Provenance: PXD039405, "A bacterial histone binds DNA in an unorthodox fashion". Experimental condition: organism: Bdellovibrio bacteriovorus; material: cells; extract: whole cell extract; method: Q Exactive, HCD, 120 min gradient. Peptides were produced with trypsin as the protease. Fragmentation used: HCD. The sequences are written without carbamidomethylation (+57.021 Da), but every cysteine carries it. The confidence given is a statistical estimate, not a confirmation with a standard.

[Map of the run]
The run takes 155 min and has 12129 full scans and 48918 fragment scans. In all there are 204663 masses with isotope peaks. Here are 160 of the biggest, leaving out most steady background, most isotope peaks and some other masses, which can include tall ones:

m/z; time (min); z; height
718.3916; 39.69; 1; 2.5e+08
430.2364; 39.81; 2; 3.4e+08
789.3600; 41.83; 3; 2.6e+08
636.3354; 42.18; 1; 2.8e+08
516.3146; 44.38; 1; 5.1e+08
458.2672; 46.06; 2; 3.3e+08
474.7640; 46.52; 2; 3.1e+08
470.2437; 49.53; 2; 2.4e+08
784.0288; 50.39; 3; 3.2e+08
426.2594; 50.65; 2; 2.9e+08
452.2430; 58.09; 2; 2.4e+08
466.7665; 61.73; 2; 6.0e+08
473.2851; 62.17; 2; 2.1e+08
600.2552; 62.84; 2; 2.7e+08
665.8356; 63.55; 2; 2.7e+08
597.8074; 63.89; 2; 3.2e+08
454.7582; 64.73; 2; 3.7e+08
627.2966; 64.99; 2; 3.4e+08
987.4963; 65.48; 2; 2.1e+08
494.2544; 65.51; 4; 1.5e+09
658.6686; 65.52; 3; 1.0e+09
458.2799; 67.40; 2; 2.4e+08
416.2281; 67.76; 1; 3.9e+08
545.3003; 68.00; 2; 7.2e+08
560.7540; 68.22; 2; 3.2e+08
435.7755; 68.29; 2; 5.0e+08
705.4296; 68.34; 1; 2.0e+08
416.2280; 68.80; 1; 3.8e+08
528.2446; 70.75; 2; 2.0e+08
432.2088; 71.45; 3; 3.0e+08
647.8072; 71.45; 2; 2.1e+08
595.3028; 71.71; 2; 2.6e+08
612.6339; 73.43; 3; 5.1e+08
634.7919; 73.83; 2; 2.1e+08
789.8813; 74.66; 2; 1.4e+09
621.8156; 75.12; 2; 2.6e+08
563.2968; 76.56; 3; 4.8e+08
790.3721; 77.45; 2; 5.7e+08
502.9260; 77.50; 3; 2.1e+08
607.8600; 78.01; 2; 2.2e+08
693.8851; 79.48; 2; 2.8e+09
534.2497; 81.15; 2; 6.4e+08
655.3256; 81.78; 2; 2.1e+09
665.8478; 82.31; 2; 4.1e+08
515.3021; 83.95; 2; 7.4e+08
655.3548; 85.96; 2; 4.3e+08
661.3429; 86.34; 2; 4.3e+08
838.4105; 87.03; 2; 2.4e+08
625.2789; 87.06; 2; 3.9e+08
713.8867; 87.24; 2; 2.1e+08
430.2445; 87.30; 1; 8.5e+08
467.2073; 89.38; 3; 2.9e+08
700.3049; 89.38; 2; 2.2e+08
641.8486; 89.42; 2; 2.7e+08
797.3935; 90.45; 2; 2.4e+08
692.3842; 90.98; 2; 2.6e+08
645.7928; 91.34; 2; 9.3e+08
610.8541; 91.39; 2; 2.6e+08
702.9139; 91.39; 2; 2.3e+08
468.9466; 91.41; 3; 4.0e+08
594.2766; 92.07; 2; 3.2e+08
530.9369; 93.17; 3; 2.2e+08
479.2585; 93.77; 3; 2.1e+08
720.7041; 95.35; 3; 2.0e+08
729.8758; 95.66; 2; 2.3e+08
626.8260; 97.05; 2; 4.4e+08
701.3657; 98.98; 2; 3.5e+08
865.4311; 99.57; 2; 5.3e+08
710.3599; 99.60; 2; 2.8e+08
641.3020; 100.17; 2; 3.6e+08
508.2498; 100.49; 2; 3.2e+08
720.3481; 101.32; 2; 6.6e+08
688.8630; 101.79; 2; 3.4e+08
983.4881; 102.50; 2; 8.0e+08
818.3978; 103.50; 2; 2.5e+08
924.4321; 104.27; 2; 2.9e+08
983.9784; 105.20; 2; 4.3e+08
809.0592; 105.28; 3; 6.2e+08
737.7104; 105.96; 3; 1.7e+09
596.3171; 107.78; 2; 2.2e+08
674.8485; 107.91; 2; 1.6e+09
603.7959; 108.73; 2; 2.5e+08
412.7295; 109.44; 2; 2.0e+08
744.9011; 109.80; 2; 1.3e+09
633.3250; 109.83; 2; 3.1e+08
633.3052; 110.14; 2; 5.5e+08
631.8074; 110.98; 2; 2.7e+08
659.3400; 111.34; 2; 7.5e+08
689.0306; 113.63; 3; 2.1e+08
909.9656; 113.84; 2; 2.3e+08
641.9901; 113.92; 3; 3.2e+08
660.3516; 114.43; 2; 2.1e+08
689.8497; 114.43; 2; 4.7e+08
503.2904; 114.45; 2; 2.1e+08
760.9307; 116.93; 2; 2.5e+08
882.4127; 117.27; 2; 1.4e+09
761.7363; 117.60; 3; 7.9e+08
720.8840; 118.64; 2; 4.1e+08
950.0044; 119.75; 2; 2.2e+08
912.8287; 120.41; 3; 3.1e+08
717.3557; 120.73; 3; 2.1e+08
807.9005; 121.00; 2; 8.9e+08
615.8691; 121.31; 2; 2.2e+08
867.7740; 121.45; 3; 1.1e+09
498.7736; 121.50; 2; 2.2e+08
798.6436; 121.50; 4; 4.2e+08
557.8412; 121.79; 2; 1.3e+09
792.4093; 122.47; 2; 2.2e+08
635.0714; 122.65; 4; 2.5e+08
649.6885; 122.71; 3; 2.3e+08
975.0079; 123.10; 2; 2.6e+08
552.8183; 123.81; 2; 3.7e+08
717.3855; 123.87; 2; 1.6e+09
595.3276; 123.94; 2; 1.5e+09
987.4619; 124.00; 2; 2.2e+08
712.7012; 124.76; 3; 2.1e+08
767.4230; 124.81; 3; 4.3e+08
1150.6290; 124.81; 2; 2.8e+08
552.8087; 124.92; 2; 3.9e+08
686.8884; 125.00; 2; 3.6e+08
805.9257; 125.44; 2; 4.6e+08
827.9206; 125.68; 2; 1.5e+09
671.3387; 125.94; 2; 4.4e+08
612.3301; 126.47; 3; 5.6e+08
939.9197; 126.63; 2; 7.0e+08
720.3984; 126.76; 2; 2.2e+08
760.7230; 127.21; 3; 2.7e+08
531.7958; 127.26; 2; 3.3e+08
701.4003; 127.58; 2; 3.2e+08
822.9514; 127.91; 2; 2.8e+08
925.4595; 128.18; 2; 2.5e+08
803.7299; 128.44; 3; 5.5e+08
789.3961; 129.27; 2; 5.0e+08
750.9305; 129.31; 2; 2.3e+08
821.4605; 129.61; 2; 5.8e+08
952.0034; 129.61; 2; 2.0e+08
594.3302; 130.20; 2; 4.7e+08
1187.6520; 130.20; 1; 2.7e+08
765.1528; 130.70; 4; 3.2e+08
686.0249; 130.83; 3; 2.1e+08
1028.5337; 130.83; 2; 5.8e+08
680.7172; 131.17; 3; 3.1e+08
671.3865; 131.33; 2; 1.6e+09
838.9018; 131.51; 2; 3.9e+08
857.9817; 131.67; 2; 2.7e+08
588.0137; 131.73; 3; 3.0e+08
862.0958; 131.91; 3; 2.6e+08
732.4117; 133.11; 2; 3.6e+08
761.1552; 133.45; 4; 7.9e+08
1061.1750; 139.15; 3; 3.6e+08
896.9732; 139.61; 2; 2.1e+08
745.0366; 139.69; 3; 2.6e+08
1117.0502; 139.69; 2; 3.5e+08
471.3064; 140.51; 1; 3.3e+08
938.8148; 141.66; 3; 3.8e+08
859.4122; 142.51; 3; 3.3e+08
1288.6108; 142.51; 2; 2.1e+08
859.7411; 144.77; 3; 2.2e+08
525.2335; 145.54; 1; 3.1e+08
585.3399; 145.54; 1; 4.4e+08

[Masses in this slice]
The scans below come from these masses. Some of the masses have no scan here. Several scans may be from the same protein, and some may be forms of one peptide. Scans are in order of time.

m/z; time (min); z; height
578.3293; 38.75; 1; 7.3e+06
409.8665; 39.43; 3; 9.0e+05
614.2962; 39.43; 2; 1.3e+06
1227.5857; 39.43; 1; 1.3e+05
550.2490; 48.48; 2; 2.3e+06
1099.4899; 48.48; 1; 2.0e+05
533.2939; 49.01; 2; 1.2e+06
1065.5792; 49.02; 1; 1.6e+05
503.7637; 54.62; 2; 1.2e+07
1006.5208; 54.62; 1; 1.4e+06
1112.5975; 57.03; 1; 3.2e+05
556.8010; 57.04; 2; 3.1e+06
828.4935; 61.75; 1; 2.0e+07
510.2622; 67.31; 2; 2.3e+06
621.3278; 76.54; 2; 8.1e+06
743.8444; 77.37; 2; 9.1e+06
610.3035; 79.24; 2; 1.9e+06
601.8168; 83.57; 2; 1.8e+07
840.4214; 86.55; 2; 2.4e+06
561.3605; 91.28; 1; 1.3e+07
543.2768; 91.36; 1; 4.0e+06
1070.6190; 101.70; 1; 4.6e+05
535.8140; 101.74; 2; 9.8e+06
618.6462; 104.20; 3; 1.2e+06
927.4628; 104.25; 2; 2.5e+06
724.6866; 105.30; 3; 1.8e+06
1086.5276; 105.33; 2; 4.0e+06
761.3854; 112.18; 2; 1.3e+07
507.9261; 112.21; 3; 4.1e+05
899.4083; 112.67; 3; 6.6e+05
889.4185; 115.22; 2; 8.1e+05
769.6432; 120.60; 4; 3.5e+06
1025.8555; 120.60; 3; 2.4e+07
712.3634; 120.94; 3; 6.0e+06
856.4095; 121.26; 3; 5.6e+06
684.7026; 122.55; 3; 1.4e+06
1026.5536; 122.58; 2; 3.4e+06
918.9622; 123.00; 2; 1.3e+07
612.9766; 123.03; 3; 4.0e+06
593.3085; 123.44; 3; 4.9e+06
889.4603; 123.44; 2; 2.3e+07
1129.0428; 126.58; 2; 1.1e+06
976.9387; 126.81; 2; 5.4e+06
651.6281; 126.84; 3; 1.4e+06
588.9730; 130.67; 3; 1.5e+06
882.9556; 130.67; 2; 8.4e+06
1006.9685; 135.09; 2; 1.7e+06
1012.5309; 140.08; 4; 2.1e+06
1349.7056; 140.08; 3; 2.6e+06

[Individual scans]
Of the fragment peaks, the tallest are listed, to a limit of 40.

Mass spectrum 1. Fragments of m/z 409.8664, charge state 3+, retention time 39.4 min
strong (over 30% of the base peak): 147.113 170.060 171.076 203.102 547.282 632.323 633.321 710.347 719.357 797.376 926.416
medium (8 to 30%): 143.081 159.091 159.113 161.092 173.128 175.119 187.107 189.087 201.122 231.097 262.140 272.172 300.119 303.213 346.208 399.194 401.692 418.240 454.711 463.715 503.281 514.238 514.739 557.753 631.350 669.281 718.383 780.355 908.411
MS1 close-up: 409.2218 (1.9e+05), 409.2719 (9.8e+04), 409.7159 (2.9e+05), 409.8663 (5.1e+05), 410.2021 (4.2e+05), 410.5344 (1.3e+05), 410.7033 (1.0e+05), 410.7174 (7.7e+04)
Peak assignments: 147.113 y1 | 161.092 int ST-CO | 171.076 int ST-H2O | 173.128 a2 | 189.087 int ST | 201.122 b2 | 203.102 int TE-CO | 231.097 int TE | 303.213 y2 | 399.194 y6++ | 418.240 y3 | 454.711 y7-H2O++ | 463.715 y7++ | 514.238 y8++ | 514.739 y8++ M+1 | 547.282 y4 | 557.753 y9++ | 710.347 y5 | 780.355 y6-NH3 | 797.376 y6 | 908.411 y7-H2O | 926.416 y7
Shortlist:
1. LSTESYEDRK - 99%
From: Cytochrome c domain-containing protein (Bd1159, Q6MNS8)

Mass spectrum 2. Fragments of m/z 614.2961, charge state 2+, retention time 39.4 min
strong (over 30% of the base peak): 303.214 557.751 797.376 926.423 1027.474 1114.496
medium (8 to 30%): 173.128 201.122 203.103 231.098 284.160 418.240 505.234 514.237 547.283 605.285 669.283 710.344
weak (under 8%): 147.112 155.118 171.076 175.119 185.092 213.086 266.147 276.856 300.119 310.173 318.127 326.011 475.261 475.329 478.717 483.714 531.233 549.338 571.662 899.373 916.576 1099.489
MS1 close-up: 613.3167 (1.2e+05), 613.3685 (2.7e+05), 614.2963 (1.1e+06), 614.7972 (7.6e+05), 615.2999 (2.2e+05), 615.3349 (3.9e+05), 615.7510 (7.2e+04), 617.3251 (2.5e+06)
Same neutral mass as scan 1, at another charge and at about the same time. Recurring here: scan 1's y2, y3, y4, y5, y6, y7, y8++ and y9++.
Peak assignments: 147.112 y1 | 173.128 a2 | 201.122 b2 | 203.103 int TE-CO | 213.086 int TE-H2O | 231.098 int TE | 284.160 b3-H2O | 300.119 int STE-H2O | 303.214 y2 | 318.127 int STE | 418.240 y3 | 505.234 y8-H2O++ | 514.237 y8++ | 547.283 y4 | 557.751 y9++ | 605.285 p-H2O++ | 710.344 y5 | 797.376 y6 | 926.423 y7 | 1027.474 y8 | 1114.496 y9
Shortlist:
1. LSTESYEDRK - 99%
From: Cytochrome c domain-containing protein (Bd1159, Q6MNS8)

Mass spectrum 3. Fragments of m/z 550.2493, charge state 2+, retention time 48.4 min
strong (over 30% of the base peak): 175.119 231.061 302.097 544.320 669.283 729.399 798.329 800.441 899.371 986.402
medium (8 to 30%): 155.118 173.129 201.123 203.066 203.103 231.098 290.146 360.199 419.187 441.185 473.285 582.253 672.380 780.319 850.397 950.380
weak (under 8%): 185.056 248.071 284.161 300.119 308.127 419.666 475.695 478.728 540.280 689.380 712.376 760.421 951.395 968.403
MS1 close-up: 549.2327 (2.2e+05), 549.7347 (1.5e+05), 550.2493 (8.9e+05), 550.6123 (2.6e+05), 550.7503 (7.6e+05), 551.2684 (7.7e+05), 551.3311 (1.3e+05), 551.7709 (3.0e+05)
Against scan 1, this peptide measures about 128.09 Da lighter. Shared peaks include scan 1's b2. Moved by the same mass: that scan's y2 to 175.119 (y1 here), y3 to 290.146 (y2 here), y4 to 419.187 (y3 here), y5 to 582.253 (y4 here), y6 to 669.283 (y5 here).
Peak assignments: 173.129 a2 | 175.119 y1 | 201.123 b2 | 203.103 int TE-CO | 231.098 int TE | 284.161 b3-H2O | 290.146 y2 | 419.187 y3 | 441.185 y7-H2O++ | 582.253 y4 | 669.283 y5 | 780.319 y6-H2O | 798.329 y6 | 899.371 y7 | 968.403 y8-H2O | 986.402 y8
Shortlist:
1. LSTESYEDR - 99%
From: Cytochrome c domain-containing protein (Bd1159, Q6MNS8)

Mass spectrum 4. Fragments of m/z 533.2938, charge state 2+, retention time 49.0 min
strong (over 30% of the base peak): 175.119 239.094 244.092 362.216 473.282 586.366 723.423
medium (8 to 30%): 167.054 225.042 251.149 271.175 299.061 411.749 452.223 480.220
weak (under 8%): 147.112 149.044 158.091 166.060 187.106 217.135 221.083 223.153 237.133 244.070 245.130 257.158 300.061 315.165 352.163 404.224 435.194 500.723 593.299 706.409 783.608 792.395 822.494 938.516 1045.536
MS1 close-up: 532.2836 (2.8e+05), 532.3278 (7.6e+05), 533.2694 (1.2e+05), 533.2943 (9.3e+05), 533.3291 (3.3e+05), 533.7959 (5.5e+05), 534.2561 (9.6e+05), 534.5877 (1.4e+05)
Peak assignments: 158.091 y1-NH3 | 175.119 y1 | 223.153 int HL-CO | 237.133 int VH | 244.092 b3 | 251.149 int HL | 257.158 y2-NH3 | 352.163 int DVH | 362.216 y6++ | 411.749 y7++ | 452.223 a5 | 473.282 y4 | 480.220 b5 | 586.366 y5 | 593.299 b6 | 723.423 y6 | 792.395 b8 | 822.494 y7
Shortlist:
1. GADVHLAQVR - 99%
From: Lipoprotein (Bd3118, Q6MIN5)

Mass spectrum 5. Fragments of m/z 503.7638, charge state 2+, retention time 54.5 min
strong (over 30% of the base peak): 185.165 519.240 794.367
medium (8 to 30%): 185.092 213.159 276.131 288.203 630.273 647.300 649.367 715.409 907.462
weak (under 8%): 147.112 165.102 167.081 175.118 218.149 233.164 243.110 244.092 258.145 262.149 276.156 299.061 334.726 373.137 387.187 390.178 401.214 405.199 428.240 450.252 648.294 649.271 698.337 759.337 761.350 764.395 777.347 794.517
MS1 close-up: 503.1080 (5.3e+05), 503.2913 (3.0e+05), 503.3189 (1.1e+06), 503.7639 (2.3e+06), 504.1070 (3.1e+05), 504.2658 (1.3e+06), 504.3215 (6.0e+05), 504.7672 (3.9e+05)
Peak assignments: 147.112 y1 | 185.165 a2 | 213.159 b2 | 243.110 int QN | 244.092 int NE | 258.145 y2-H2O | 276.156 y2 | 373.137 int NEE | 387.187 y3-H2O | 390.178 int FQN | 405.199 y3 | 519.240 y4 | 630.273 y5-NH3 | 647.300 y5 | 777.347 y6-NH3 | 794.367 y6 | 907.462 y7
Shortlist:
1. VIFQNEEK - 99%
From: Uncharacterized protein (Bd0498, Q6MQH0)

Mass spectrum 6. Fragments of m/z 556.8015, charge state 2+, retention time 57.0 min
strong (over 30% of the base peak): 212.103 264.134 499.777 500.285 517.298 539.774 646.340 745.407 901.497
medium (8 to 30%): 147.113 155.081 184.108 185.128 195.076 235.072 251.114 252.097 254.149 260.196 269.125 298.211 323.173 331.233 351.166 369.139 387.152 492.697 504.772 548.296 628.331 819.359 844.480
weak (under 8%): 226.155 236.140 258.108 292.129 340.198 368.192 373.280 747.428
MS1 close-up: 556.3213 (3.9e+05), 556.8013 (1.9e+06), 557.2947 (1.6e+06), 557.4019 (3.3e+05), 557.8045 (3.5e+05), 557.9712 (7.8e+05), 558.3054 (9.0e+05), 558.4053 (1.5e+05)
Peak assignments: 147.113 y1 | 155.081 int PG | 184.108 a2 | 185.128 int AI | 195.076 b2-NH3 | 212.103 b2 | 251.114 b3-H2O | 252.097 b3-NH3 | 254.149 int PGV | 258.108 int GEA | 260.196 y2 | 269.125 b3 | 331.233 y3 | 340.198 a4 | 351.166 b4-NH3 | 368.192 b4 | 387.152 int EGEA | 499.777 y10++ | 517.298 y5 | 628.331 y6-H2O | 646.340 y6 | 745.407 y7 | 844.480 y8 | 901.497 y9
Shortlist:
1. NPGVVEGEAIK - 99%
From: Lipoprotein (Bd3118, Q6MIN5)

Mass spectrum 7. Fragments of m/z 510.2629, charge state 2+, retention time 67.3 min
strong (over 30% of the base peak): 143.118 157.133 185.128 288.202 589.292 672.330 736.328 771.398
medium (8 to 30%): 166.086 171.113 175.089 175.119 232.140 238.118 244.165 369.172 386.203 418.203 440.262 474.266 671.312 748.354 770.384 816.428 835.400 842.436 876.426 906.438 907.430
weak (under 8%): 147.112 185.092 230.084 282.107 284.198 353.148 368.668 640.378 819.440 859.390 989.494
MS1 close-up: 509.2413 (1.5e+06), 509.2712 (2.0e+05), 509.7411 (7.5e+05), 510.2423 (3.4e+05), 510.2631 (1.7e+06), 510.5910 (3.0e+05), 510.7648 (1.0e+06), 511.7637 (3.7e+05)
Peak assignments: 143.118 int AV-CO | 157.133 a2 | 171.113 int AV | 175.119 y1 | 185.128 b2 | 284.198 b3 | 288.202 y2 | 368.668 y6++ | 386.203 y3-NH3 | 418.203 y7++ | 474.266 y4 | 589.292 y5 | 672.330 y6-CH4SO | 736.328 y6 | 771.398 y7-CH4SO | 835.400 y7 | 842.436 y8-CH4SO | 906.438 y8
Shortlist:
1. LAVM[+15.9949]DADLR - 99%
From: Uncharacterized protein (Bd0498, Q6MQH0)

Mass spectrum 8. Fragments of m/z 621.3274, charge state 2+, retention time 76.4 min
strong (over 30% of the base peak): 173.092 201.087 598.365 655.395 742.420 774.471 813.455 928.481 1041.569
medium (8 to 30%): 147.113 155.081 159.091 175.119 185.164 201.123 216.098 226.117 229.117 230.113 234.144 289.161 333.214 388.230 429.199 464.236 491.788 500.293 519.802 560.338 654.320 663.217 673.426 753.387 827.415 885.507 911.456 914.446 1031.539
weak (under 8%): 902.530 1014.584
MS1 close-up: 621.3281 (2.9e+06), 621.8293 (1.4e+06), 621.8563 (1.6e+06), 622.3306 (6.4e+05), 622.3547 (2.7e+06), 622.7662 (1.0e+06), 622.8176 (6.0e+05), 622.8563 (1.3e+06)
Peak assignments: 155.081 int GP | 173.092 a2 | 175.119 y1 | 201.087 b2 | 201.123 int LD-CO | 216.098 int ASG | 229.117 int LD | 289.161 y2 | 388.230 y3 | 429.199 b4 | 598.365 y5 | 655.395 y6 | 742.420 y7 | 813.455 y8 | 911.456 y9-NH3 | 928.481 y9 | 1041.569 y10
Shortlist:
1. AELDASGPLVNR - 99%
From: Cytochrome c domain-containing protein (Bd1159, Q6MNS8)

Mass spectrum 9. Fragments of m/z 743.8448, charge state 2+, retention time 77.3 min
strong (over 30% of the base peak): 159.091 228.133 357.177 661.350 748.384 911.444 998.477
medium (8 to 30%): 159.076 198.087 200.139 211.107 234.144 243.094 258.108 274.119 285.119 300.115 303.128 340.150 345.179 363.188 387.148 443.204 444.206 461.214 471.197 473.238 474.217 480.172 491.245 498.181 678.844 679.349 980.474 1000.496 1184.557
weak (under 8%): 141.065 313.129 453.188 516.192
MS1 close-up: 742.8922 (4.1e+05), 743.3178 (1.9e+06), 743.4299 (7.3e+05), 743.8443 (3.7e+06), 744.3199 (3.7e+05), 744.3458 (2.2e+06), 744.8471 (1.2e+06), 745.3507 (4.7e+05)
Peak assignments: 141.065 b2-H2O | 159.076 b2 | 159.091 W immonium | 198.087 b3-H2O | 234.144 y2 | 258.108 int QE | 274.119 int SW | 285.119 b4-H2O | 303.128 b4 | 345.179 y3-H2O | 363.188 y3 | 471.197 b5-H2O | 473.238 y4-H2O | 474.217 y4-NH3 | 491.245 y4 | 661.350 y6 | 748.384 y7 | 911.444 y8 | 980.474 y9-H2O | 998.477 y9 | 1184.557 y10
Shortlist:
1. GTGSWSYSGIQESK - 99%
From: Uncharacterized protein (Bd0498, Q6MQH0)

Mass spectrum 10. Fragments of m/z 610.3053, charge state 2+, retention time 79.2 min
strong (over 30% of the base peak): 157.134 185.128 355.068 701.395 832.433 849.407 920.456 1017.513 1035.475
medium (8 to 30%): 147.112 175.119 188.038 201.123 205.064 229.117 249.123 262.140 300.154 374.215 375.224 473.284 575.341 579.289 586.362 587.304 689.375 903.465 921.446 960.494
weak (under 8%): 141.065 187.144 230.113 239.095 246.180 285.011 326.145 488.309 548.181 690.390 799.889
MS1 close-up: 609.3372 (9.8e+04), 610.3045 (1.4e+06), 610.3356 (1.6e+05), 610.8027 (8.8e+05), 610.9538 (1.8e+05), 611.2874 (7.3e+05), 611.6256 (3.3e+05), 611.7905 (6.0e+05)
Peak assignments: 147.112 y1 | 157.134 a2 | 185.128 b2 | 201.123 int SL | 229.117 int LD | 262.140 y2 | 300.154 b3 | 375.224 y3 | 488.309 y4 | 575.341 y5 | 689.375 y6 | 849.407 y7 | 920.456 y8 | 1035.475 y9
Shortlist:
1. ALDACNSLLDK - 99%
From: Cytochrome c domain-containing protein (Bd1159, Q6MNS8)

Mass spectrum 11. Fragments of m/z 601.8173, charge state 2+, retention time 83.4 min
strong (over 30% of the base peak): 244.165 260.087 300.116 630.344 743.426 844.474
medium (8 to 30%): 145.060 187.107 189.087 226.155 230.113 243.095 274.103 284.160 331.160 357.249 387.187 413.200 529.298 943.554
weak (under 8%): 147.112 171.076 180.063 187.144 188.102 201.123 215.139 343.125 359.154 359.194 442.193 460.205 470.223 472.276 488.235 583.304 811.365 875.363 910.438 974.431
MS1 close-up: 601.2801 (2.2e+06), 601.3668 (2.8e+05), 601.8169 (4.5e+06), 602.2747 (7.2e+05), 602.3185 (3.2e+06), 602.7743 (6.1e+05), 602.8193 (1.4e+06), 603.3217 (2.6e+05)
Peak assignments: 145.060 b2 | 147.112 y1 | 187.144 int TL-CO | 201.123 int VT | 215.139 int TL | 226.155 y2-H2O | 244.165 y2 | 260.087 b3 | 274.103 int TGD | 331.160 a4 | 357.249 y3 | 359.154 b4 | 387.187 int LTGD | 442.193 b5-H2O | 460.205 b5 | 472.276 y4 | 529.298 y5 | 630.344 y6 | 743.426 y7 | 844.474 y8 | 943.554 y9
Shortlist:
1. SGDVTLTGDLPK - 99%
From: Uncharacterized protein (Bd0498, Q6MQH0)

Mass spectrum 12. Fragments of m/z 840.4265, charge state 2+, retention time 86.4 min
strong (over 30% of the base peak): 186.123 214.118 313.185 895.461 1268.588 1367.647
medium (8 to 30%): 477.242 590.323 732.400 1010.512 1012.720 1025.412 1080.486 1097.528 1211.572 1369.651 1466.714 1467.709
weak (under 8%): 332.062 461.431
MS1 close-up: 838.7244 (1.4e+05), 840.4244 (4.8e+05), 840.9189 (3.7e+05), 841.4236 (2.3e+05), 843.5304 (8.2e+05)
Peak assignments: 186.123 a2 | 214.118 b2 | 313.185 b3 | 477.242 y5 | 590.323 y6 | 732.400 y8 | 895.461 y9 | 1080.486 y11-NH3 | 1097.528 y11 | 1211.572 y12 | 1268.588 y13 | 1367.647 y14 | 1466.714 y15 | 1467.709 y15 M+1
Shortlist:
1. NVVVGNSDYAALSAGSR - 90%
From: Cytochrome c domain-containing protein (Bd1159, Q6MNS8)

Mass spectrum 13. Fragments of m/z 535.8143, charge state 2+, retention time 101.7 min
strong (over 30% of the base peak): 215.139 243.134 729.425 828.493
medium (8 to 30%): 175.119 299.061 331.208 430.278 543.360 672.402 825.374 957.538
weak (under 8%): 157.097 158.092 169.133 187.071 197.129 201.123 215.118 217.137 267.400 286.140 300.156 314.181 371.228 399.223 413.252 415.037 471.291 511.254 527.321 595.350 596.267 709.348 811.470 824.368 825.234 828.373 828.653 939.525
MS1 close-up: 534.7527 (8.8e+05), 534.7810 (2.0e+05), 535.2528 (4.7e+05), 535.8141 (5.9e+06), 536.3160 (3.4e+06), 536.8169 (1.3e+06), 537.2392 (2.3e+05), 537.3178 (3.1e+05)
Peak assignments: 157.097 int VG | 158.092 y1-NH3 | 175.119 y1 | 187.071 int GE | 215.139 a2 | 243.134 b2 | 286.140 int EVG | 300.156 int GEL | 314.181 y3-NH3 | 331.208 y3 | 371.228 a4 | 399.223 b4 | 413.252 y4-NH3 | 430.278 y4 | 543.360 y5 | 672.402 y6 | 729.425 y7 | 811.470 y8-NH3 | 828.493 y8 | 939.525 y9-H2O | 957.538 y9
Shortlist:
1. IEVGELVGVR - 99%
From: Cytochrome c domain-containing protein (Bd1159, Q6MNS8)

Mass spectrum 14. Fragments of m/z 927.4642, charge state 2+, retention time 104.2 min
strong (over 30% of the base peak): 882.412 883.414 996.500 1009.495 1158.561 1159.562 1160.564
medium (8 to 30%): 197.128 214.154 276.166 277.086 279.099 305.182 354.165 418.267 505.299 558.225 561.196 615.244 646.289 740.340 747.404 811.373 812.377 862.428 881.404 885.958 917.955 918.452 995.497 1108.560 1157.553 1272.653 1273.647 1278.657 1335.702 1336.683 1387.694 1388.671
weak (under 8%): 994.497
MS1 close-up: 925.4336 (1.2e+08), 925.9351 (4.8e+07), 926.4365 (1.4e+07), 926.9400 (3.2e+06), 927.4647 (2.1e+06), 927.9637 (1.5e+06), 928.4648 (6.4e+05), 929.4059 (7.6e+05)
Peak assignments: 214.154 a2 | 305.182 y3 | 354.165 b3-NH3 | 418.267 y4 | 505.299 y5 | 558.225 b5-NH3 | 615.244 b6-NH3 | 747.404 y7 | 862.428 y8 | 917.955 p-H2O++ | 918.452 p-NH3++ | 1009.495 y9 | 1108.560 y10 | 1278.657 y12 | 1335.702 y13
Shortlist:
1. QLEM[+15.9949]GGLVFDNQSLSAK at M+1 - 99%
From: Uncharacterized protein (Bd0498, Q6MQH0)

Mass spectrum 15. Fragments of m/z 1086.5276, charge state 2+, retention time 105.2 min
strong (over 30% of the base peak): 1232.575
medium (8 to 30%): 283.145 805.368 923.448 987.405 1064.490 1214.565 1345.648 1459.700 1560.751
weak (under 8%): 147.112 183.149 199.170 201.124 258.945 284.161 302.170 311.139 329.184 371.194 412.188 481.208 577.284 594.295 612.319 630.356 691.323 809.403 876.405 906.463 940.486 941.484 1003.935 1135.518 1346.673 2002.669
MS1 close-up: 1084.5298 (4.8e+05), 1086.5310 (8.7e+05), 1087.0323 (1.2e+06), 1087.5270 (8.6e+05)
Peak assignments: 147.112 y1 | 201.124 int SL | 283.145 a2 | 284.161 int TSL-H2O | 302.170 int TSL | 311.139 b2 | 329.184 int LTN | 412.188 b3 | 481.208 b4-H2O | 577.284 y5 | 594.295 b5-H2O | 691.323 y6 | 805.368 y8 | 876.405 y9 | 923.448 b8-NH3 | 940.486 b8 | 1064.490 y11 | 1135.518 y12 | 1214.565 y13-H2O | 1232.575 y13 | 1345.648 y14 | 1459.700 y15 | 1560.751 y16
Shortlist:
1. YFTSLTNLPASTAGGNSEDVK - 99%
From: Uncharacterized protein (Bd0498, Q6MQH0)

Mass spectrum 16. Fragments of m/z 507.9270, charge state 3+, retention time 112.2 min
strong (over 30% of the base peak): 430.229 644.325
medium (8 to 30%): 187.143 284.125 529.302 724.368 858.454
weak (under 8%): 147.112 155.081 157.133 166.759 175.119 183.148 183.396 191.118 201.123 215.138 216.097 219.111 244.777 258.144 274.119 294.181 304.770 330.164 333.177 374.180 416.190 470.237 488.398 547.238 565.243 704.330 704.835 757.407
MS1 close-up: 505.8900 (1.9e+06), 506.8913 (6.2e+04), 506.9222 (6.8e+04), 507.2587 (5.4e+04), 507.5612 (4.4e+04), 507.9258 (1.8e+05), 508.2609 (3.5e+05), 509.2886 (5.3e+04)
Peak assignments: 147.112 y1 | 155.081 int PG | 187.143 int TL-CO | 191.118 a2 | 201.123 int TV | 215.138 int TL | 216.097 int NT | 219.111 b2 | 258.144 y2-H2O | 284.125 int PGE | 330.164 int TLD | 333.177 y3 | 430.229 y4 | 529.302 y5 | 547.238 b5-H2O | 565.243 b5 | 644.325 y6 | 757.407 y7 | 858.454 y8
Shortlist:
1. FAMNTVTLDVPGEK - 99%
From: Uncharacterized protein (Bd0498, Q6MQH0)

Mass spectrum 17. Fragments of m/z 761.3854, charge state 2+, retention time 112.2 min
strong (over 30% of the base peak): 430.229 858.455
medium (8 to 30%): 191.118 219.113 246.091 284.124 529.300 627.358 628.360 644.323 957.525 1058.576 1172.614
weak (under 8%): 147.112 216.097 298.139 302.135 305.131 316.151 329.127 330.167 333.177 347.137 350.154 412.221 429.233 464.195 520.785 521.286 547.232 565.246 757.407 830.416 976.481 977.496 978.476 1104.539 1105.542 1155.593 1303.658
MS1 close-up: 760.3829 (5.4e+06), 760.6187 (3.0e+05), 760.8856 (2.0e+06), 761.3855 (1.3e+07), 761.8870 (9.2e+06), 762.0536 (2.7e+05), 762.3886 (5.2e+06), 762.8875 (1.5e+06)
Same neutral mass as scan 16, at another charge and at about the same time. Shared peaks include scan 16's b5, y1, y3, y4, y5, y6, y7 and y8.
Peak assignments: 147.112 y1 | 191.118 a2 | 216.097 int NT | 219.113 b2 | 246.091 int MN | 284.124 int PGE | 316.151 y3-NH3 | 329.127 int MNT-H2O | 330.167 int TLD | 333.177 y3 | 347.137 int MNT | 350.154 b3 | 412.221 y4-H2O | 429.233 int VTLD | 430.229 y4 | 464.195 b4 | 520.785 y10-H2O++ | 529.300 y5 | 547.232 b5-H2O | 565.246 b5 | 644.323 y6 | 757.407 y7 | 858.455 y8 | 957.525 y9 | 1058.576 y10 | 1155.593 y11-NH3 | 1172.614 y11 | 1303.658 y12
Shortlist:
1. FAMNTVTLDVPGEK - 99%
From: Uncharacterized protein (Bd0498, Q6MQH0)

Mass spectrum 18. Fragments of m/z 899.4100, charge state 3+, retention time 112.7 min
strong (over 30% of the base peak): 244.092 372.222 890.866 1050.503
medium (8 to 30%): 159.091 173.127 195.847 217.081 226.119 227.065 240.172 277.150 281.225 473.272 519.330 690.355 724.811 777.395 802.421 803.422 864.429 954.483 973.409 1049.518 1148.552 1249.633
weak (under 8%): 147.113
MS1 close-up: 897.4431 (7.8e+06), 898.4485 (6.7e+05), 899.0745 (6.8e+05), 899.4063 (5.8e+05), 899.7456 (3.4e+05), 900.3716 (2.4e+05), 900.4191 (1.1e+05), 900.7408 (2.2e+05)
Peak assignments: 147.113 y1 | 159.091 W immonium | 226.119 int PQ | 227.065 b2-NH3 | 244.092 b2 | 372.222 y3 | 473.272 y4 | 1049.518 y8 | 1148.552 y9 | 1249.633 y10
Shortlist:
1. DQMPVRDM[+15.9949]EDNVTVWNFETPQK at M+1 - 70%
2. DQM[+15.9949]PVRDMEDNVTVWNFETPQK at M+1 - 20%
Same sequence; the site is what is uncertain.
From: Uncharacterized protein (Bd0498, Q6MQH0)

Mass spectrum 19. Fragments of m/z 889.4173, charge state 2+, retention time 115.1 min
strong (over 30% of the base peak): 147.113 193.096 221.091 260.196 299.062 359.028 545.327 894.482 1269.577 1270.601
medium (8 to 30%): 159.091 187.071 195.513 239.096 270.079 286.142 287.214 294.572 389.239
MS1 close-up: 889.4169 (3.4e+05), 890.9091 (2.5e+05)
Peak assignments: 147.113 y1 | 159.091 W immonium | 193.096 a2 | 221.091 b2 | 260.196 y2 | 389.239 y3 | 545.327 y5
Shortlist:
1. GYSSICSQWYGVEIK at M+1 - 99%
From: Uncharacterized protein (Bd0498, Q6MQH0)

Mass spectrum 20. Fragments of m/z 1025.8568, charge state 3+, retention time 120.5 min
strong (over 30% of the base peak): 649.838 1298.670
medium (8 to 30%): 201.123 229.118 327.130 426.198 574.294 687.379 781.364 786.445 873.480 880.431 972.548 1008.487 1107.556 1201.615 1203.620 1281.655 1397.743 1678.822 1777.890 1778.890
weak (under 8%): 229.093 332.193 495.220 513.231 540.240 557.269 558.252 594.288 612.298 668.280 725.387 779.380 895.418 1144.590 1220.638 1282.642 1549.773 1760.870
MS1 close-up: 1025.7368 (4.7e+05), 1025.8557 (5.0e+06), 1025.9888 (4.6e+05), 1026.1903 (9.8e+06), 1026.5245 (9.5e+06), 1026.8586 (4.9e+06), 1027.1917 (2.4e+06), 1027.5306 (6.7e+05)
Peak assignments: 201.123 a2 | 229.093 int NN | 229.118 b2 | 327.130 int PGGD | 332.193 y3 | 426.198 int PGGDV | 513.231 int PGGDVS | 540.240 b5-H2O | 557.269 y5-NH3 | 558.252 b5 | 574.294 y5 | 649.838 y13++ | 687.379 y6 | 786.445 y7 | 873.480 y8 | 972.548 y9 | 1144.590 y11 | 1201.615 y12 | 1281.655 y13-NH3 | 1298.670 y13 | 1397.743 y14 | 1678.822 b14 | 1760.870 b15-NH3 | 1777.890 b15 | 1778.890 b15 M+1
Shortlist:
1. VENNTLNLTWNHELVPGGDVSVINQQGK - 90%
From: Uncharacterized protein (Bd0498, Q6MQH0)

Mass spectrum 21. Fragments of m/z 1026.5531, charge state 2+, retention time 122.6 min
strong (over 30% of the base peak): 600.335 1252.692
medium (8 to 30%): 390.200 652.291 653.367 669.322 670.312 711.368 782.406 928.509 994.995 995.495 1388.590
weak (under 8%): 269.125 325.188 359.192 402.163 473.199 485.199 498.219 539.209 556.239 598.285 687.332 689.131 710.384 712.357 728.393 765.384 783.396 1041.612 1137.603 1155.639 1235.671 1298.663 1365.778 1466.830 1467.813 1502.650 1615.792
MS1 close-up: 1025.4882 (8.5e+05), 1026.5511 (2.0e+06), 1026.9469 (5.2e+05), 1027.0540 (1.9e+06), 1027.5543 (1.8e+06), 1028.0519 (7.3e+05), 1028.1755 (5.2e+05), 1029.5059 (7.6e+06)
Peak assignments: 325.188 int IPN | 390.200 y4 | 402.163 int ATDN | 498.219 b5-NH3 | 600.335 y6 | 653.367 int PNLSLQ | 669.322 b7-H2O | 670.312 b7-NH3 | 687.332 b7 | 710.384 y7-H2O | 711.368 y7-NH3 | 728.393 y7 | 782.406 b8-H2O | 783.396 b8-NH3 | 928.509 y9 | 1155.639 y11 | 1235.671 y12-NH3 | 1252.692 y12 | 1365.778 y13 | 1466.830 y14
Shortlist:
1. IATDNATIPNLSLQPLGADK - 90%
From: Cytochrome c domain-containing protein (Bd1159, Q6MNS8)

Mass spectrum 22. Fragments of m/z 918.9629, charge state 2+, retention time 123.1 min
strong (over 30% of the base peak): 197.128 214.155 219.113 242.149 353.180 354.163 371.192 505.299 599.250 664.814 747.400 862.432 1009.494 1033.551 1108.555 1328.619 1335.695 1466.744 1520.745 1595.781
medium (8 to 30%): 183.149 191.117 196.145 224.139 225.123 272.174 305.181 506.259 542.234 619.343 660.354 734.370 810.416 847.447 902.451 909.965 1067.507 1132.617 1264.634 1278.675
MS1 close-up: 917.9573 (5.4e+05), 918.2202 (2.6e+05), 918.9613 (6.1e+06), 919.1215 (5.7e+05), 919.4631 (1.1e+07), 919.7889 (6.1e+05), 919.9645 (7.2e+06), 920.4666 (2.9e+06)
Peak assignments: 214.155 a2 | 224.139 b2-H2O | 225.123 b2-NH3 | 242.149 b2 | 305.181 y3 | 353.180 b3-H2O | 354.163 b3-NH3 | 371.192 b3 | 505.299 y5 | 542.234 b5-NH3 | 599.250 b6-NH3 | 747.400 y7 | 810.416 b8-H2O | 862.432 y8 | 909.965 p-H2O++ | 1009.494 y9 | 1108.555 y10 | 1278.675 y12 | 1335.695 y13 | 1466.744 y14 | 1595.781 y15
Shortlist:
1. QLEMGGLVFDNQSLSAK - 99%
From: Uncharacterized protein (Bd0498, Q6MQH0)

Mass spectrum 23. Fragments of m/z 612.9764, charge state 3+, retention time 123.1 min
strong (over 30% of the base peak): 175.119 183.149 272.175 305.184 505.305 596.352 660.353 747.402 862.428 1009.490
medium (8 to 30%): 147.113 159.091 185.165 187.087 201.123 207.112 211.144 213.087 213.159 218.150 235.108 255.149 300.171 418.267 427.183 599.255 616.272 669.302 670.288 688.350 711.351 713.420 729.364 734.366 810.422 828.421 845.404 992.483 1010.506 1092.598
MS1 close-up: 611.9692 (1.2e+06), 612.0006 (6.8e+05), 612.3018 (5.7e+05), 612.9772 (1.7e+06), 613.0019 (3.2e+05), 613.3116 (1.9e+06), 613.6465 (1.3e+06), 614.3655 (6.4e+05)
The same neutral mass as scan 22, in a different charge state and at about the same time. Shared peaks include scan 22's y3, y5, y7, y8 and y9.
Peak assignments: 147.113 y1 | 185.165 int LV-CO | 201.123 y2-NH3 | 213.159 int LV | 218.150 y2 | 305.184 y3 | 418.267 y4 | 505.305 y5 | 599.255 b6-NH3 | 616.272 b6 | 711.351 b7-H2O | 729.364 b7 | 747.402 y7 | 810.422 b8-H2O | 828.421 b8 | 845.404 y8-NH3 | 862.428 y8 | 992.483 y9-NH3 | 1009.490 y9
Shortlist:
1. QLEMGGLVFDNQSLSAK - 99%
From: Uncharacterized protein (Bd0498, Q6MQH0)

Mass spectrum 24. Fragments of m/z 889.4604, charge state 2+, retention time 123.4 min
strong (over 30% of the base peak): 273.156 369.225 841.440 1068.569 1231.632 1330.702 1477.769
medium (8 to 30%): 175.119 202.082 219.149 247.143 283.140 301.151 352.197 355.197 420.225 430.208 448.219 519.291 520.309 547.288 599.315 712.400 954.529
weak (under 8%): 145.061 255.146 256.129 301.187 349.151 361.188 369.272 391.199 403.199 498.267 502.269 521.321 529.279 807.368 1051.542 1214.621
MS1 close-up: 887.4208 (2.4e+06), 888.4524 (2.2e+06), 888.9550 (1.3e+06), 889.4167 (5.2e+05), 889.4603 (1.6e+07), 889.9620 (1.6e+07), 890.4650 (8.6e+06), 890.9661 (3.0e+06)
Peak assignments: 145.061 b2 | 175.119 y1 | 202.082 b3 | 219.149 int VF-CO | 247.143 int VF | 255.146 y2-NH3 | 273.156 a4 | 283.140 b4-H2O | 301.151 b4 | 352.197 y3-NH3 | 361.188 int GGVF | 369.225 y3 | 391.199 int YNL | 420.225 a5 | 430.208 b5-H2O | 448.219 b5 | 498.267 y4 | 519.291 a6 | 529.279 b6-H2O | 547.288 b6 | 599.315 y5 | 712.400 y6 | 807.368 b8-NH3 | 841.440 y7 | 954.529 y8 | 1051.542 y9-NH3 | 1068.569 y9 | 1231.632 y10 | 1330.702 y11 | 1477.769 y12
Shortlist:
1. SGGVFVYNLEITEPPR - 99%
From: Uncharacterized protein (Bd0498, Q6MQH0)

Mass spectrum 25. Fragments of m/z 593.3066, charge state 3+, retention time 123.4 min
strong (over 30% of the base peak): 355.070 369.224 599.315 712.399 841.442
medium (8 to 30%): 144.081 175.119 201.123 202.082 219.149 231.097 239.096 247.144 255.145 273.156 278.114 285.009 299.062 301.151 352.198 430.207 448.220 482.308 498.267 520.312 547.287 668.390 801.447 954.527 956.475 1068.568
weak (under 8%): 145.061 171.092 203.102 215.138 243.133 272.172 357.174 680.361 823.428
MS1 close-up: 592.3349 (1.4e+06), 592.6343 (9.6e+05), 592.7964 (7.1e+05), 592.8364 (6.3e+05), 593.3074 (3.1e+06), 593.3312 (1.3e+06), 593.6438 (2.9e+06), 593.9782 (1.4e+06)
Same neutral mass as scan 24, at another charge and at about the same time. The peaks in common include scan 24's y1, y3, y4, y5, y6, y7, y8 and y9.
Peak assignments: 145.061 b2 | 175.119 y1 | 202.082 b3 | 203.102 int TE-CO | 215.138 int IT | 219.149 int VF-CO | 231.097 int TE | 243.133 int LE | 247.144 int VF | 255.145 y2-NH3 | 272.172 y2 | 273.156 a4 | 278.114 int YN | 301.151 b4 | 352.198 y3-NH3 | 357.174 int NLE | 369.224 y3 | 430.207 b5-H2O | 448.220 b5 | 498.267 y4 | 547.287 b6 | 599.315 y5 | 712.399 y6 | 823.428 y7-H2O | 841.442 y7 | 954.527 y8 | 1068.568 y9
Shortlist:
1. SGGVFVYNLEITEPPR - 99%
From: Uncharacterized protein (Bd0498, Q6MQH0)

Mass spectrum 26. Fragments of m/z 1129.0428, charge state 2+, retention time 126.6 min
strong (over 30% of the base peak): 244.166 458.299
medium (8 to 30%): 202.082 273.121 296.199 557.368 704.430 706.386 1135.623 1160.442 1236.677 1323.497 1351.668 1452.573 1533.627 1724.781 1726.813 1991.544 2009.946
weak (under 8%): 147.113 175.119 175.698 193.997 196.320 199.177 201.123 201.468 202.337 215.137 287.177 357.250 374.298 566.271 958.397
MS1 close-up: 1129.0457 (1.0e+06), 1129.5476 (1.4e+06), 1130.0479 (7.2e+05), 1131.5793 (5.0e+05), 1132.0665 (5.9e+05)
Peak assignments: 147.113 y1 | 201.123 int LS | 202.082 int NS | 215.137 int TL | 244.166 y2 | 357.250 y3 | 458.299 y4 | 557.368 y5 | 704.430 y6 | 1135.623 y10 | 1236.677 y11
Shortlist:
1. ALSGGFN[+0.9840]GNSDTTQAMFVTLPK - 75%
2. ALSGGFNGN[+0.9840]SDTTQAMFVTLPK - 10%
From: Cytochrome c domain-containing protein (Bd1159, Q6MNS8)

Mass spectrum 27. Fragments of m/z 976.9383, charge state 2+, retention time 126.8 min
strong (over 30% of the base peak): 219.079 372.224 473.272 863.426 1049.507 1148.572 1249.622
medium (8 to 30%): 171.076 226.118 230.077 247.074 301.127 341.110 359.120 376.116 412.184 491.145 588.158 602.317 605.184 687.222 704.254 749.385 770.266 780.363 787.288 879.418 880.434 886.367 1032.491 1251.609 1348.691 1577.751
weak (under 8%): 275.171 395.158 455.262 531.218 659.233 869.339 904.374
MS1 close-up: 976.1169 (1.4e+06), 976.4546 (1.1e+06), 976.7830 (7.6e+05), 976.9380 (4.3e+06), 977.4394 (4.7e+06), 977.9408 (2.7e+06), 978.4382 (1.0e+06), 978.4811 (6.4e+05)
Peak assignments: 219.079 a2 | 226.118 int PQ | 230.077 int DN | 247.074 b2 | 275.171 y2 | 341.110 int EDN-H2O | 359.120 int EDN | 372.224 y3 | 376.116 b3 | 455.262 y4-H2O | 473.272 y4 | 491.145 b4 | 588.158 b5-NH3 | 602.317 y5 | 605.184 b5 | 687.222 b6-NH3 | 704.254 b6 | 749.385 y6 | 787.288 b7-H2O | 863.426 y7 | 886.367 b8-H2O | 904.374 b8 | 1032.491 y8-NH3 | 1049.507 y8 | 1148.572 y9 | 1249.622 y10 | 1348.691 y11 | 1577.751 y13
Shortlist:
1. DMEDNVTVWNFETPQK - 99%
From: Uncharacterized protein (Bd0498, Q6MQH0)

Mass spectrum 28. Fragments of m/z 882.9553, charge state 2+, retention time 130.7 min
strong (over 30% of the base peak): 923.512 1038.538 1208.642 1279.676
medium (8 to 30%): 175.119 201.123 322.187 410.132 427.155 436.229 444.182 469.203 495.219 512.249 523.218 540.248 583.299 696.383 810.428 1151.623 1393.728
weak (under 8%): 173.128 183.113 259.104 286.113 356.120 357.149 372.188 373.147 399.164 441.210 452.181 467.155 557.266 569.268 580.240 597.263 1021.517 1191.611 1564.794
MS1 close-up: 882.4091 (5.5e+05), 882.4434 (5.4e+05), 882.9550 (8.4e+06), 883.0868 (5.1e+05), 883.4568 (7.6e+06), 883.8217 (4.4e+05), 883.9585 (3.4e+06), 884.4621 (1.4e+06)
Peak assignments: 173.128 a2 | 175.119 y1 | 183.113 b2-H2O | 201.123 b2 | 259.104 int SGN | 286.113 int GNN | 322.187 y2 | 357.149 int GNNA | 372.188 b4 | 373.147 int SGNN | 436.229 y3 | 469.203 b5-NH3 | 540.248 b6-NH3 | 557.266 b6 | 583.299 y4 | 597.263 b7-NH3 | 696.383 y5 | 810.428 y6 | 923.512 y7 | 1021.517 y8-NH3 | 1038.538 y8 | 1151.623 y9 | 1191.611 y10-NH3 | 1208.642 y10 | 1279.676 y11 | 1393.728 y12 | 1564.794 y14
Shortlist:
1. ISGNNAGLDLNLFNFR - 99%
From: Cytochrome c domain-containing protein (Bd1159, Q6MNS8)

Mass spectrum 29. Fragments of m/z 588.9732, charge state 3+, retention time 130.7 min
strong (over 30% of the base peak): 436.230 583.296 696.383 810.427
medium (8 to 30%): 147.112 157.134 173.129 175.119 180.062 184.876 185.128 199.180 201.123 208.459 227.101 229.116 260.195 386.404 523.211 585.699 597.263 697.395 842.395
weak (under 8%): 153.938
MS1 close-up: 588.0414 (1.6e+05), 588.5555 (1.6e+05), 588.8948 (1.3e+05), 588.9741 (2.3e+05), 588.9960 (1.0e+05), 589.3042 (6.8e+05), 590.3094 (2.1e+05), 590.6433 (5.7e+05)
Same neutral mass as scan 28, at another charge and at about the same time. Shared peaks include scan 28's b2, y1, y3, y4, y5 and y6.
Peak assignments: 173.129 a2 | 175.119 y1 | 201.123 b2 | 229.116 int LD | 436.230 y3 | 583.296 y4 | 597.263 b7-NH3 | 696.383 y5 | 810.427 y6 | 842.395 b9
Shortlist:
1. ISGNNAGLDLNLFNFR - 90%
From: Cytochrome c domain-containing protein (Bd1159, Q6MNS8)

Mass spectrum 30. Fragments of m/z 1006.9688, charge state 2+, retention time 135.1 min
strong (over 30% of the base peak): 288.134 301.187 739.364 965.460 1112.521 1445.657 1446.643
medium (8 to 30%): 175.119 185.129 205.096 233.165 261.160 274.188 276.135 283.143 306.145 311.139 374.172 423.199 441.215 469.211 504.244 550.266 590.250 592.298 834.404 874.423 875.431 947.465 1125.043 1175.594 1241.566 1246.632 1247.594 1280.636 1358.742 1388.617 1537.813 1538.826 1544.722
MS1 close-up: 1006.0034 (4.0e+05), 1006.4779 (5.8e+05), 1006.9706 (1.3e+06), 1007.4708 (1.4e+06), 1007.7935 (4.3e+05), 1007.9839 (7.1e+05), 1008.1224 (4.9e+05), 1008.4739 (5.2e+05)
Peak assignments: 205.096 int GF | 283.143 int FY-CO | 288.134 b3-H2O | 306.145 b3 | 311.139 int FY | 374.172 int EFP | 441.215 a4 | 469.211 b4 | 550.266 b5-H2O | 590.250 int PEFTD | 592.298 y6 | 739.364 y7 | 947.465 y9-H2O | 965.460 y9 | 1112.521 y10 | 1241.566 y11 | 1388.617 y12 | 1445.657 y13 | 1544.722 y14
Shortlist:
1. GTFYVGFEFPEFTDATGK - 99%
From: Lipoprotein (Bd3118, Q6MIN5)

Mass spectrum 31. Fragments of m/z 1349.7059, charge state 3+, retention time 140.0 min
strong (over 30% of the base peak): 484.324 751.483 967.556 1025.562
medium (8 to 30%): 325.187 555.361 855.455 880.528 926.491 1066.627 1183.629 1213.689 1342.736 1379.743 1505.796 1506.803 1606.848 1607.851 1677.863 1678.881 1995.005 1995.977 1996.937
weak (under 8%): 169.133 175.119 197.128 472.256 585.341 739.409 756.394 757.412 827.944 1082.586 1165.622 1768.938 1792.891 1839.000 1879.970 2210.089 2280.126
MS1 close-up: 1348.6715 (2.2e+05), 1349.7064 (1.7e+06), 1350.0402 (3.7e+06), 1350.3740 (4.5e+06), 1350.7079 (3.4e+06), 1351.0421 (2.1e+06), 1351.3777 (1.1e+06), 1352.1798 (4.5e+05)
Peak assignments: 169.133 int PV-CO | 175.119 y1 | 197.128 int PV | 325.187 int PVQ | 472.256 int PVQF | 484.324 y4 | 555.361 y5 | 585.341 int PVQFL | 751.483 y7 | 756.394 b7 | 827.944 b16++ | 855.455 b8 | 880.528 y8 | 926.491 b9 | 967.556 y9 | 1025.562 b10 | 1066.627 y10 | 1082.586 b11 | 1165.622 b12-H2O | 1183.629 b12 | 1213.689 y11 | 1342.736 y12 | 1379.743 b14 | 1505.796 y13 | 1506.803 y13 M+1 | 1606.848 y14 | 1607.851 y14 M+1 | 1792.891 y16 | 1839.000 b18 | 2280.126 y21
Shortlist:
1. KLQGAEEVAVGTPVQFLATLDSDATYEFVSEPVAPVIR - 99%
From: Uncharacterized protein (Bd0498, Q6MQH0)

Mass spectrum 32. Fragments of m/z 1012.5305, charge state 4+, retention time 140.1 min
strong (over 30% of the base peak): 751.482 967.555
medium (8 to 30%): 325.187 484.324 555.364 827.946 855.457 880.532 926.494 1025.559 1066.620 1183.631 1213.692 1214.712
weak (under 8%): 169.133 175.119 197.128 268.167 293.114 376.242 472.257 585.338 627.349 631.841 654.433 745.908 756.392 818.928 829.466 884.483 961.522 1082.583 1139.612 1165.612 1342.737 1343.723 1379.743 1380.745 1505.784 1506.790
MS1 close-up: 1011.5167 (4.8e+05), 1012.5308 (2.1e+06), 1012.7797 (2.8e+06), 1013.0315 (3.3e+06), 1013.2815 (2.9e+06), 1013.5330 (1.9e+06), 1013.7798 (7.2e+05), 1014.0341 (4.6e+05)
Same neutral mass as scan 31, at another charge and at about the same time. Recurring here: that scan's y5, y7, y8, y9, y10, y11, y12 and y13.
Peak assignments: 169.133 int PV-CO | 175.119 y1 | 197.128 int PV | 268.167 int PVA | 293.114 int YE | 325.187 int PVQ | 376.242 y7++ | 472.257 int PVQF | 484.324 y4 | 555.364 y5 | 585.338 int PVQFL | 627.349 b6 | 631.841 b13-H2O++ | 654.433 y6 | 751.482 y7 | 756.392 b7 | 818.928 b16-H2O++ | 827.946 b16++ | 855.457 b8 | 880.532 y8 | 884.483 b17++ | 926.494 b9 | 961.522 b19-H2O++ | 967.555 y9 | 1025.559 b10 | 1066.620 y10 | 1082.583 b11 | 1165.612 b12-H2O | 1183.631 b12 | 1213.692 y11 | 1342.737 y12 | 1379.743 b14 | 1380.745 b14 M+1 | 1505.784 y13 | 1506.790 y13 M+1
Shortlist:
1. KLQGAEEVAVGTPVQFLATLDSDATYEFVSEPVAPVIR - 99%
From: Uncharacterized protein (Bd0498, Q6MQH0)

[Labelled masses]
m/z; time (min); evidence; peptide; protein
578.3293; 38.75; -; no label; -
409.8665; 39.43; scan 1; LSTESYEDRK; Cytochrome c domain-containing protein (Q6MNS8)
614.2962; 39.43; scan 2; LSTESYEDRK; Cytochrome c domain-containing protein (Q6MNS8)
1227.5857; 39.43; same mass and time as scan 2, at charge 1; LSTESYEDRK; Cytochrome c domain-containing protein (Q6MNS8)
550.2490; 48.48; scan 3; LSTESYEDR; Cytochrome c domain-containing protein (Q6MNS8)
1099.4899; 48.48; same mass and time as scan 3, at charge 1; LSTESYEDR; Cytochrome c domain-containing protein (Q6MNS8)
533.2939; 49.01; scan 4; GADVHLAQVR; Lipoprotein (Q6MIN5)
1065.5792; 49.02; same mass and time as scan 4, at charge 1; GADVHLAQVR; Lipoprotein (Q6MIN5)
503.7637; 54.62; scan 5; VIFQNEEK; Uncharacterized protein (Q6MQH0)
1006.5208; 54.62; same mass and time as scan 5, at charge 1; VIFQNEEK; Uncharacterized protein (Q6MQH0)
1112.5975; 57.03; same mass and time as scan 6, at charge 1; NPGVVEGEAIK; Lipoprotein (Q6MIN5)
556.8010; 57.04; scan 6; NPGVVEGEAIK; Lipoprotein (Q6MIN5)
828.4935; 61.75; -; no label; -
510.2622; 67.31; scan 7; LAVM[+15.9949]DADLR; Uncharacterized protein (Q6MQH0)
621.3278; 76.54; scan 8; AELDASGPLVNR; Cytochrome c domain-containing protein (Q6MNS8)
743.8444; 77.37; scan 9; GTGSWSYSGIQESK; Uncharacterized protein (Q6MQH0)
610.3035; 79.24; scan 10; ALDACNSLLDK; Cytochrome c domain-containing protein (Q6MNS8)
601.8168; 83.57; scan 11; SGDVTLTGDLPK; Uncharacterized protein (Q6MQH0)
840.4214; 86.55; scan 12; NVVVGNSDYAALSAGSR; Cytochrome c domain-containing protein (Q6MNS8)
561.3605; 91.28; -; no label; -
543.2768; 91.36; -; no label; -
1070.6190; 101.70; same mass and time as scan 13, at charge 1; IEVGELVGVR; Cytochrome c domain-containing protein (Q6MNS8)
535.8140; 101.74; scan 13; IEVGELVGVR; Cytochrome c domain-containing protein (Q6MNS8)
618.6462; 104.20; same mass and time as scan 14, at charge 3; QLEM[+15.9949]GGLVFDNQSLSAK at M+1; Uncharacterized protein (Q6MQH0)
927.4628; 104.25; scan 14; QLEM[+15.9949]GGLVFDNQSLSAK at M+1; Uncharacterized protein (Q6MQH0)
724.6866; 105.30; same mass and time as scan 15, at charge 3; YFTSLTNLPASTAGGNSEDVK; Uncharacterized protein (Q6MQH0)
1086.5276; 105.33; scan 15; YFTSLTNLPASTAGGNSEDVK; Uncharacterized protein (Q6MQH0)
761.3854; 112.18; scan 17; FAMNTVTLDVPGEK; Uncharacterized protein (Q6MQH0)
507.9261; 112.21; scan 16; FAMNTVTLDVPGEK; Uncharacterized protein (Q6MQH0)
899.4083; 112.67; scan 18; DQMPVRDM[+15.9949]EDNVTVWNFETPQK at M+1 (site uncertain); Uncharacterized protein (Q6MQH0)
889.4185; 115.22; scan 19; GYSSICSQWYGVEIK at M+1; Uncharacterized protein (Q6MQH0)
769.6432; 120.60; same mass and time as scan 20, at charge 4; VENNTLNLTWNHELVPGGDVSVINQQGK; Uncharacterized protein (Q6MQH0)
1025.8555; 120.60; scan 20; VENNTLNLTWNHELVPGGDVSVINQQGK; Uncharacterized protein (Q6MQH0)
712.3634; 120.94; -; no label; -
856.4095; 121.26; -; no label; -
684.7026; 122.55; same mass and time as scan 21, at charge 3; IATDNATIPNLSLQPLGADK; Cytochrome c domain-containing protein (Q6MNS8)
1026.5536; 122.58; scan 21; IATDNATIPNLSLQPLGADK; Cytochrome c domain-containing protein (Q6MNS8)
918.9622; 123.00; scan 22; QLEMGGLVFDNQSLSAK; Uncharacterized protein (Q6MQH0)
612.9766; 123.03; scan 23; QLEMGGLVFDNQSLSAK; Uncharacterized protein (Q6MQH0)
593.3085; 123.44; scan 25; SGGVFVYNLEITEPPR; Uncharacterized protein (Q6MQH0)
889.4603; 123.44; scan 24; SGGVFVYNLEITEPPR; Uncharacterized protein (Q6MQH0)
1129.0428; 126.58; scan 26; ALSGGFN[+0.9840]GNSDTTQAMFVTLPK (uncertain); Cytochrome c domain-containing protein (Q6MNS8)
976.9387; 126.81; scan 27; DMEDNVTVWNFETPQK; Uncharacterized protein (Q6MQH0)
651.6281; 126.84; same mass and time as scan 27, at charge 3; DMEDNVTVWNFETPQK; Uncharacterized protein (Q6MQH0)
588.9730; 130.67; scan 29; ISGNNAGLDLNLFNFR; Cytochrome c domain-containing protein (Q6MNS8)
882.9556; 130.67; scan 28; ISGNNAGLDLNLFNFR; Cytochrome c domain-containing protein (Q6MNS8)
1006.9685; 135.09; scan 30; GTFYVGFEFPEFTDATGK; Lipoprotein (Q6MIN5)
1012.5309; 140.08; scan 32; KLQGAEEVAVGTPVQFLATLDSDATYEFVSEPVAPVIR; Uncharacterized protein (Q6MQH0)
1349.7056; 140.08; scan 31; KLQGAEEVAVGTPVQFLATLDSDATYEFVSEPVAPVIR; Uncharacterized protein (Q6MQH0)

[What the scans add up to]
- Scans 1, 2, 3, 8, 10, 12, 13, 21, 26, 28 and 29: 9 peptides of Cytochrome c domain-containing protein (Bd1159, Q6MNS8). These scans cover residues 58-80, 178-245, 351-367 and 470-479 of its 515 residues.
- Scans 4, 6 and 30: 3 peptides of Lipoprotein (Bd3118, Q6MIN5). These scans cover residues 82-92, 113-130 and 195-204 of its 218 residues.
- Scans 5, 7, 9, 11, 14, 15, 16, 17, 18, 19, 20, 22, 23, 24, 25, 27, 31 and 32: 13 peptides of Uncharacterized protein (Bd0498, Q6MQH0). These scans cover residues 81-125, 134-147, 168-182, 199-244, 253-264, 315-330, 350-385 and 450-479 of its 614 residues.